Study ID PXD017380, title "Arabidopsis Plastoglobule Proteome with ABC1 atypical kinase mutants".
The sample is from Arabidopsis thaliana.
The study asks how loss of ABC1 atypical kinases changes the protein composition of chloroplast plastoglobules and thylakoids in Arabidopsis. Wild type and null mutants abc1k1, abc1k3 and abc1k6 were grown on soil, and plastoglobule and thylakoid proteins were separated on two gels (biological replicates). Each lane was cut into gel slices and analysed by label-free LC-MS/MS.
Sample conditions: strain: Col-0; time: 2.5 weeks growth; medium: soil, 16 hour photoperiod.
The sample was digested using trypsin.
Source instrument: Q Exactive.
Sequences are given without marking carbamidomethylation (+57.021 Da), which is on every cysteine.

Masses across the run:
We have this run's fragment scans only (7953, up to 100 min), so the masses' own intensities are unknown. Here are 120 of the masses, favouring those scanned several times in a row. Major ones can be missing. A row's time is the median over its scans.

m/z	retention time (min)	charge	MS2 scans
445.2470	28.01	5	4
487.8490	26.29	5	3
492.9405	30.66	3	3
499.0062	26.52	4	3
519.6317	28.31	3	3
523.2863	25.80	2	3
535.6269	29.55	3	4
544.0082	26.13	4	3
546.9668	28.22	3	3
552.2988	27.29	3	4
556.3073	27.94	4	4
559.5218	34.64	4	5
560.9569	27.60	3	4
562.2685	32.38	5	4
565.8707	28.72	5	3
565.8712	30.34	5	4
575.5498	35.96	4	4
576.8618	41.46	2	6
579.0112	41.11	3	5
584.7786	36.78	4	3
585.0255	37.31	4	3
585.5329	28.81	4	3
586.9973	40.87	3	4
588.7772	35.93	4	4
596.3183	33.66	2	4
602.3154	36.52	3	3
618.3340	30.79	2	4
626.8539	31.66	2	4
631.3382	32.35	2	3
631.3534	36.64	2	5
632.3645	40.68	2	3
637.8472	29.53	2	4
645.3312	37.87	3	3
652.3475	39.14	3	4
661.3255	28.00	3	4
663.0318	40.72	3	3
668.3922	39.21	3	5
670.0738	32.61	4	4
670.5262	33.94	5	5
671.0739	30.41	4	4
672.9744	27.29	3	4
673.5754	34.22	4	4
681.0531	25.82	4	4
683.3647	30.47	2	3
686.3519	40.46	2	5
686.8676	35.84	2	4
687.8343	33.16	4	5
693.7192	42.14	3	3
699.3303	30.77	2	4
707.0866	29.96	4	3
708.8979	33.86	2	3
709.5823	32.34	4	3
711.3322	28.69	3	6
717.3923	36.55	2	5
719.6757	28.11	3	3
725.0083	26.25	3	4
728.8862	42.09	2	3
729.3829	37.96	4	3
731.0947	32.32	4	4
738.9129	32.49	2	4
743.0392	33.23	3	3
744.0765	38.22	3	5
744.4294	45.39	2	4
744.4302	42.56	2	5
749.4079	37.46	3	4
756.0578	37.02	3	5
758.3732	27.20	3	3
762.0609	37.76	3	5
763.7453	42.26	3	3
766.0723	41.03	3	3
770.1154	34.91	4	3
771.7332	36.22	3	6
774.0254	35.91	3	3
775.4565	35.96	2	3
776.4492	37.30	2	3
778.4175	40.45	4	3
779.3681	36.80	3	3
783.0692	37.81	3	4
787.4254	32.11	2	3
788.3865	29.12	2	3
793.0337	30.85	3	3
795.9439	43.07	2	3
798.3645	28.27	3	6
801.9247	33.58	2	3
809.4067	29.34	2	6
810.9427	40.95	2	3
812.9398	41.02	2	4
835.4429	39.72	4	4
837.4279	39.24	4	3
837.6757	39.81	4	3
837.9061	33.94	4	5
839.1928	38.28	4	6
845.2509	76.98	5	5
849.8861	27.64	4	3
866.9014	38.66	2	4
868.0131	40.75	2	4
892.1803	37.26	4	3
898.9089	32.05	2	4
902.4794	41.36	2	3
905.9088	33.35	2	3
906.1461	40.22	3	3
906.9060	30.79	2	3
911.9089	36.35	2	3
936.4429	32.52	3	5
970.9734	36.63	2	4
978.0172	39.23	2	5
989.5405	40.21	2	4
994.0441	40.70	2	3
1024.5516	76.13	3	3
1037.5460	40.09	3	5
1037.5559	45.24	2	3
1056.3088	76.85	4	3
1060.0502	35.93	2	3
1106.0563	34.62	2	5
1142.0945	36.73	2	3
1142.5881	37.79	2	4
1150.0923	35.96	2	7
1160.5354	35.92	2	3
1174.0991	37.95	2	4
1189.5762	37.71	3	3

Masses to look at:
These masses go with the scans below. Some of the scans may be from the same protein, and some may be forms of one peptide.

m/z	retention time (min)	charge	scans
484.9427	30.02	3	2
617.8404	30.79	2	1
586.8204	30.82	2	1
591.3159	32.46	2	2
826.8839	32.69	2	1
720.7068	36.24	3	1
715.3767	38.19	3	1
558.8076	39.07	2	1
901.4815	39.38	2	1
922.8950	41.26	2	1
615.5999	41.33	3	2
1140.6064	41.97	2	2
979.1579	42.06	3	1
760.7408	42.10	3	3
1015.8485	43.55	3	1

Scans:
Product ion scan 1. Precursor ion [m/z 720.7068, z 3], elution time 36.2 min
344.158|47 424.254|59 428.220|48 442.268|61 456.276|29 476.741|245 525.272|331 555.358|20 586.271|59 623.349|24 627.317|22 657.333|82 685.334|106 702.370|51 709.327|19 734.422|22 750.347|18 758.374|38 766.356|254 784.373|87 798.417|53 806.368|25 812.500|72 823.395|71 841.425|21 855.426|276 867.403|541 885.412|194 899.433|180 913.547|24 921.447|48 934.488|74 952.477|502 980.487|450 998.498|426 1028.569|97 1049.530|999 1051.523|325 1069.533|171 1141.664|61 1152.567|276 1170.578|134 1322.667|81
Peptide: IAEPVM[Oxidation]GAGGVIPPPATYFEK (85%)
Protein: Gamma-aminobutyrate transaminase POP2, mitochondrial (POP2, Q94CE5)
Peak identities: 758.374 (y6), 855.426 (y7), 428.220 (y7^2), 952.477 (y8), 476.741 (y8^2), 1049.530 (y9), 525.272 (y9^2), 657.333 (b6), 899.433 (b10), 998.498 (b11), 980.487 (b11-H2O), 627.317 (int. PPPATY)

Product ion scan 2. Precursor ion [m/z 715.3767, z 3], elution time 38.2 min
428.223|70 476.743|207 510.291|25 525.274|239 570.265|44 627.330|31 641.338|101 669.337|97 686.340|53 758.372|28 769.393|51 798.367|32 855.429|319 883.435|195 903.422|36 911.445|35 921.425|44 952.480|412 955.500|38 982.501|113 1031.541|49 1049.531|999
Relative to scan 1, this peptide measures about 15.99 Da lighter. Recurring here: scan 1's y6, y7, y7^2, y8, y8^2, y9 and y9^2. Shifted by that mass: scan 1's b6 to 641.338, b10 to 883.435, b11 to 982.501.
Peptide: IAEPVMGAGGVIPPPATYFEK (90%)
Protein: Gamma-aminobutyrate transaminase POP2, mitochondrial (POP2, Q94CE5)
Peak identities: 758.372 (y6), 855.429 (y7), 428.223 (y7^2), 952.480 (y8), 476.743 (y8^2), 1049.531 (y9), 525.274 (y9^2), 510.291 (b5), 641.338 (b6), 769.393 (b8), 883.435 (b10), 982.501 (b11)

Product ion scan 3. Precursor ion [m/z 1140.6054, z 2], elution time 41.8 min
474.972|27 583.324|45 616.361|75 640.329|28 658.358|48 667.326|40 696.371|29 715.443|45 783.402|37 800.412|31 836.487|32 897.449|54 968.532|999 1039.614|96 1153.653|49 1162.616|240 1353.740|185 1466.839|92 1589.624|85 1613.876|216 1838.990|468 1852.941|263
Peptide: VNMPPGAFIAENPQVVALLDGK (90%)
Protein: Allene oxide synthase, chloroplastic (CYP74A, Q96242)
Peak identities: 616.361 (y6), 715.443 (y7), 1039.614 (y10), 1153.653 (y11), 1353.740 (y13), 1466.839 (y14), 1613.876 (y15), 1838.990 (y18), 968.532 (y19^2), 667.326 (b7), 583.324 (int. PPGAFI)

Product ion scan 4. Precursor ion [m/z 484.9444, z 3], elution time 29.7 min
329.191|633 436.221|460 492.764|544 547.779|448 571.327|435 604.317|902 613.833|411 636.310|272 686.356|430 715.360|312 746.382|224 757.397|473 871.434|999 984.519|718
Peptide: LIEILNADNKPGR (99%)
Protein: Phospho-2-dehydro-3-deoxyheptonate aldolase (At1g22410, Q9SK84)
Peak identities: 329.191 (y3), 571.327 (y5), 686.356 (y6), 757.397 (y7), 871.434 (y8), 436.221 (y8^2), 984.519 (y9), 492.764 (y9^2), 613.833 (y11^2)

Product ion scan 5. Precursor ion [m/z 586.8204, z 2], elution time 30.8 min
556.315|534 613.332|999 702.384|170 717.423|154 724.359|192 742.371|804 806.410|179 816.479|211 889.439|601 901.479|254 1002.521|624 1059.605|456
Peptide: AVLFEGPPGTGK (90%)
Protein: AAA+ ATPase domain-containing protein (AXX17_At4g06290, A0A178V0J7)
Peak identities: 556.315 (y6), 613.332 (y7), 742.371 (y8), 889.439 (y9), 1002.521 (y10), 724.359 (y8-H2O)

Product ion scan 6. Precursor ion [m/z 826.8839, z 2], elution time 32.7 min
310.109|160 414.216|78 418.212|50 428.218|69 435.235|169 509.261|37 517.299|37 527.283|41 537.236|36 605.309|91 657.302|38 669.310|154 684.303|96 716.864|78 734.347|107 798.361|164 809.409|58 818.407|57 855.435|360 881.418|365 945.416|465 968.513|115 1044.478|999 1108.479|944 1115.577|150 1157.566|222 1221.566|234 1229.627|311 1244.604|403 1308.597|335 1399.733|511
Peptide: VSGTSIYFESM[Oxidation]PYR (99%)
Protein: Serine hydroxymethyltransferase 3, chloroplastic (SHM3, Q94JQ3)
Peak identities: 435.235 (y3), 669.310 (y5), 798.361 (y6), 945.416 (y7), 1108.479 (y8), 1221.566 (y9), 1308.597 (y10), 855.435 (b8), 418.212 (y3-NH3), 605.309 (y5-CH4SO), 734.347 (y6-CH4SO), 881.418 (y7-CH4SO), 1044.478 (y8-CH4SO), 1157.566 (y9-CH4SO), 1244.604 (y10-CH4SO), 527.283 (b6-H2O)

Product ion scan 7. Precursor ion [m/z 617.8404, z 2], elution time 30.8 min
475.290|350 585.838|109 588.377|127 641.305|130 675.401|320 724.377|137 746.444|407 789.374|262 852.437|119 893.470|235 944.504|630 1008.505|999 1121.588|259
Peptide: ILDM[Oxidation]ASITLNK (99%)
Protein: Serine hydroxymethyltransferase 3, chloroplastic (SHM3, Q94JQ3)
Peak identities: 475.290 (y4), 588.377 (y5), 675.401 (y6), 746.444 (y7), 893.470 (y8), 1008.505 (y9), 1121.588 (y10), 944.504 (y9-CH4SO), 585.838 (p-CH4SO^2)

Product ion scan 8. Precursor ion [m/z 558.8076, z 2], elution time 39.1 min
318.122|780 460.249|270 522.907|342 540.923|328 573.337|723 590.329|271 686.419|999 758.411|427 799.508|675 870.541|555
Peptide: DMALILDVAR (99%)
Protein: Glutathione gamma-glutamylcysteinyltransferase 1 (PCS1, Q9S7Z3) (or a close relative)
Peak identities: 460.249 (y4), 573.337 (y5), 686.419 (y6), 799.508 (y7), 870.541 (y8)

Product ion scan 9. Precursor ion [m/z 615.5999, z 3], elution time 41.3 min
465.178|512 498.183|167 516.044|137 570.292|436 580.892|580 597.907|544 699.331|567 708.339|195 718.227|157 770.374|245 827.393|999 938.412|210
Peptide: WDYFYDQGAEEFFK (90%)
Protein: Allene oxide synthase, chloroplastic (CYP74A, Q96242)
Peak identities: 570.292 (y4), 699.331 (y5), 770.374 (y6), 827.393 (y7), 465.178 (b3), 938.412 (y8-NH3)

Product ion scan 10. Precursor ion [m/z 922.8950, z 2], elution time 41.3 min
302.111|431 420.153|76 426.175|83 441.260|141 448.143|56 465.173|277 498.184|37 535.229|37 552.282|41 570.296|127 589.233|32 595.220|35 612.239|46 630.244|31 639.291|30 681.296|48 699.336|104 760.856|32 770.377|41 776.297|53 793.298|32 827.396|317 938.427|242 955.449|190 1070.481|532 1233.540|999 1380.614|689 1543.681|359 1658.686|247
The same neutral mass as scan 9, at another charge and at about the same time. Shared peaks include that scan's b3, y4, y5, y6 and y7.
Peptide: WDYFYDQGAEEFFK (99%)
Protein: Allene oxide synthase, chloroplastic (CYP74A, Q96242)
Peak identities: 570.296 (y4), 699.336 (y5), 770.377 (y6), 827.396 (y7), 955.449 (y8), 1070.481 (y9), 1233.540 (y10), 1380.614 (y11), 1543.681 (y12), 1658.686 (y13), 302.111 (b2), 465.173 (b3), 612.239 (b4), 552.282 (y4-H2O), 938.427 (y8-NH3), 589.233 (int. DYFY)

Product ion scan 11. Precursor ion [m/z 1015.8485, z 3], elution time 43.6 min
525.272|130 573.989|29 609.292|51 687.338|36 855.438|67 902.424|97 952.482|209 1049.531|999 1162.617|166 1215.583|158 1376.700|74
Relative to scan 2, this peptide measures about 901.42 Da heavier. The peaks in common include that scan's y7, y8, y9 and y9^2.
Peptide: EGPETIGAFIAEPVMGAGGVIPPPATYFEK (60%)
Protein: Gamma-aminobutyrate transaminase POP2, mitochondrial (POP2, Q94CE5), if the peptide is right
Peak identities: 687.338 (y5), 855.438 (y7), 952.482 (y8), 1049.531 (y9), 525.272 (y9^2), 1162.617 (y10), 902.424 (b9), 1215.583 (b12), 609.292 (b6-H2O)

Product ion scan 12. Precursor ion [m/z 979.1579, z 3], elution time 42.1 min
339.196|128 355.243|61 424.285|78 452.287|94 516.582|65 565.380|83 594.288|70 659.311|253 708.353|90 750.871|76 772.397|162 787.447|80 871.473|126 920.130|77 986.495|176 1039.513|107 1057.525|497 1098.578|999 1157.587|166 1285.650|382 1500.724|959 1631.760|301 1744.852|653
Peptide: ALSSAYM[Oxidation]PIGAILMSQEVADVINSHSSK (90%)
Protein: Gamma-aminobutyrate transaminase POP2, mitochondrial (POP2, Q94CE5)
Peak identities: 659.311 (y6), 772.397 (y7), 871.473 (y8), 986.495 (y9), 1057.525 (y10), 1285.650 (y12), 1500.724 (y14), 750.871 (y14^2), 1631.760 (y15), 1744.852 (y16), 1098.578 (y21^2), 1039.513 (y10-H2O), 452.287 (int. PIGAI)

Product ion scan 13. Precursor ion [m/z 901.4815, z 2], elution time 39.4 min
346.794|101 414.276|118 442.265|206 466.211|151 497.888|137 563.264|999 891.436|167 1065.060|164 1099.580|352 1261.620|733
Peptide: LVSAAVEQLNTLPFYH (90%)
Protein: Gamma-aminobutyrate transaminase POP2, mitochondrial (POP2, Q94CE5)
Peak identities: 466.211 (y3), 563.264 (y4), 891.436 (y7), 1261.620 (y10), 442.265 (b5)

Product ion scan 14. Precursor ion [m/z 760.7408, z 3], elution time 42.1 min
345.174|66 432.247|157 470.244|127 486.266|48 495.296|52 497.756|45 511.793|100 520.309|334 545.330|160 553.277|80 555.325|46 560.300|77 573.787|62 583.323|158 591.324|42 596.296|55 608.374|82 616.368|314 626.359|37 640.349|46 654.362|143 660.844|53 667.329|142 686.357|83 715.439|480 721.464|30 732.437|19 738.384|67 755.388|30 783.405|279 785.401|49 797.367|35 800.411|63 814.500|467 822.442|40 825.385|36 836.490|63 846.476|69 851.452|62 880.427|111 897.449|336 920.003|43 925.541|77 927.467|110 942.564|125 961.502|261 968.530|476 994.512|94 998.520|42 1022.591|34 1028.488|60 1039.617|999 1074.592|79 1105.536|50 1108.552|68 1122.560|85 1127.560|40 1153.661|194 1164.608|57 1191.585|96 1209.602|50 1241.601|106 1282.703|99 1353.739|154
Same neutral mass as scan 3, in a different charge state and at about the same time. Shared peaks include scan 3's b7, y6, y7, y10, y11, y13 and y19^2.
Peptide: VNMPPGAFIAENPQVVALLDGK (99%)
Protein: Allene oxide synthase, chloroplastic (CYP74A, Q96242)
Peak identities: 432.247 (y4), 545.330 (y5), 616.368 (y6), 715.439 (y7), 814.500 (y8), 942.564 (y9), 1039.617 (y10), 520.309 (y10^2), 1153.661 (y11), 1282.703 (y12), 1353.739 (y13), 920.003 (y18^2), 968.530 (y19^2), 596.296 (b6), 667.329 (b7), 927.467 (b9), 998.520 (b10), 1127.560 (b11), 1241.601 (b12), 925.541 (y9-NH3), 1022.591 (y10-NH3), 511.793 (y10-NH3^2), 797.367 (b8-NH3), 470.244 (int. PPGAF), 495.296 (int. PQVVA), 583.323 (int. PPGAFI), 608.374 (int. PQVVAL)
Probably mixed in: IITHPNFNGNTLDNDIMLIK [z=3] - 732.437 (y6), 846.476 (y7), 961.502 (y8), 994.512 (b9), 1074.592 (y9), 1108.552 (b10), 1209.602 (b11)

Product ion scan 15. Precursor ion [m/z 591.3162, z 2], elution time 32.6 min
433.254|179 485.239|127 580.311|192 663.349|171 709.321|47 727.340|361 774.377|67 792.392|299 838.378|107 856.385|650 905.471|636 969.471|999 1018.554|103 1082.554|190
Peptide: VLLEM[Oxidation]FTANK (99%)
Protein: Gamma-aminobutyrate transaminase POP2, mitochondrial (POP2, Q94CE5)
Peak identities: 580.311 (y5), 727.340 (y6), 856.385 (y7), 969.471 (y8), 485.239 (y8^2), 1082.554 (y9), 663.349 (y6-CH4SO), 792.392 (y7-CH4SO), 838.378 (y7-H2O), 905.471 (y8-CH4SO), 1018.554 (y9-CH4SO)

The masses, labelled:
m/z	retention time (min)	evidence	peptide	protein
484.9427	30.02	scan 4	LIEILNADNKPGR	Phospho-2-dehydro-3-deoxyheptonate aldolase (Q9SK84)
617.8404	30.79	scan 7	ILDM[Oxidation]ASITLNK	SHM3
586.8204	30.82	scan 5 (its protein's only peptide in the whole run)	AVLFEGPPGTGK	AAA+ ATPase domain-containing protein (A0A178V0J7) (rests on one peptide)
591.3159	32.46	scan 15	VLLEM[Oxidation]FTANK	POP2
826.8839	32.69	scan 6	VSGTSIYFESM[Oxidation]PYR	SHM3
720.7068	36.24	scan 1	IAEPVM[Oxidation]GAGGVIPPPATYFEK	POP2
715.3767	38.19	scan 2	IAEPVMGAGGVIPPPATYFEK	POP2
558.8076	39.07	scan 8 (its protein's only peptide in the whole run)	DMALILDVAR	PCS1 (or a close relative) (rests on one peptide)
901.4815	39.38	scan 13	LVSAAVEQLNTLPFYH	POP2
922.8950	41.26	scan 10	WDYFYDQGAEEFFK	CYP74A
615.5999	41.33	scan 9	WDYFYDQGAEEFFK	CYP74A
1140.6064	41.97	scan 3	VNMPPGAFIAENPQVVALLDGK	CYP74A
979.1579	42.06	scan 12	ALSSAYM[Oxidation]PIGAILMSQEVADVINSHSSK	POP2
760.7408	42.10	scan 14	VNMPPGAFIAENPQVVALLDGK	CYP74A
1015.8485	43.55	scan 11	EGPETIGAFIAEPVMGAGGVIPPPATYFEK (uncertain)	POP2, if the peptide is right

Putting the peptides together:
- Scans 1, 2, 12, 13 and 15: 4 peptides of Gamma-aminobutyrate transaminase POP2, mitochondrial (POP2, Q94CE5). These scans cover residues 108-123, 139-148, 263-283 and 328-355 of its 504 residues. Scan 11 may belong here too.
- Scans 3, 9, 10 and 14: 2 peptides of Allene oxide synthase, chloroplastic (CYP74A, Q96242). These scans cover residues 73-86 and 99-120 of its 518 residues.
- Scans 6 and 7: 2 peptides of Serine hydroxymethyltransferase 3, chloroplastic (SHM3, Q94JQ3). These scans cover residues 217-230 and 424-434 of its 529 residues.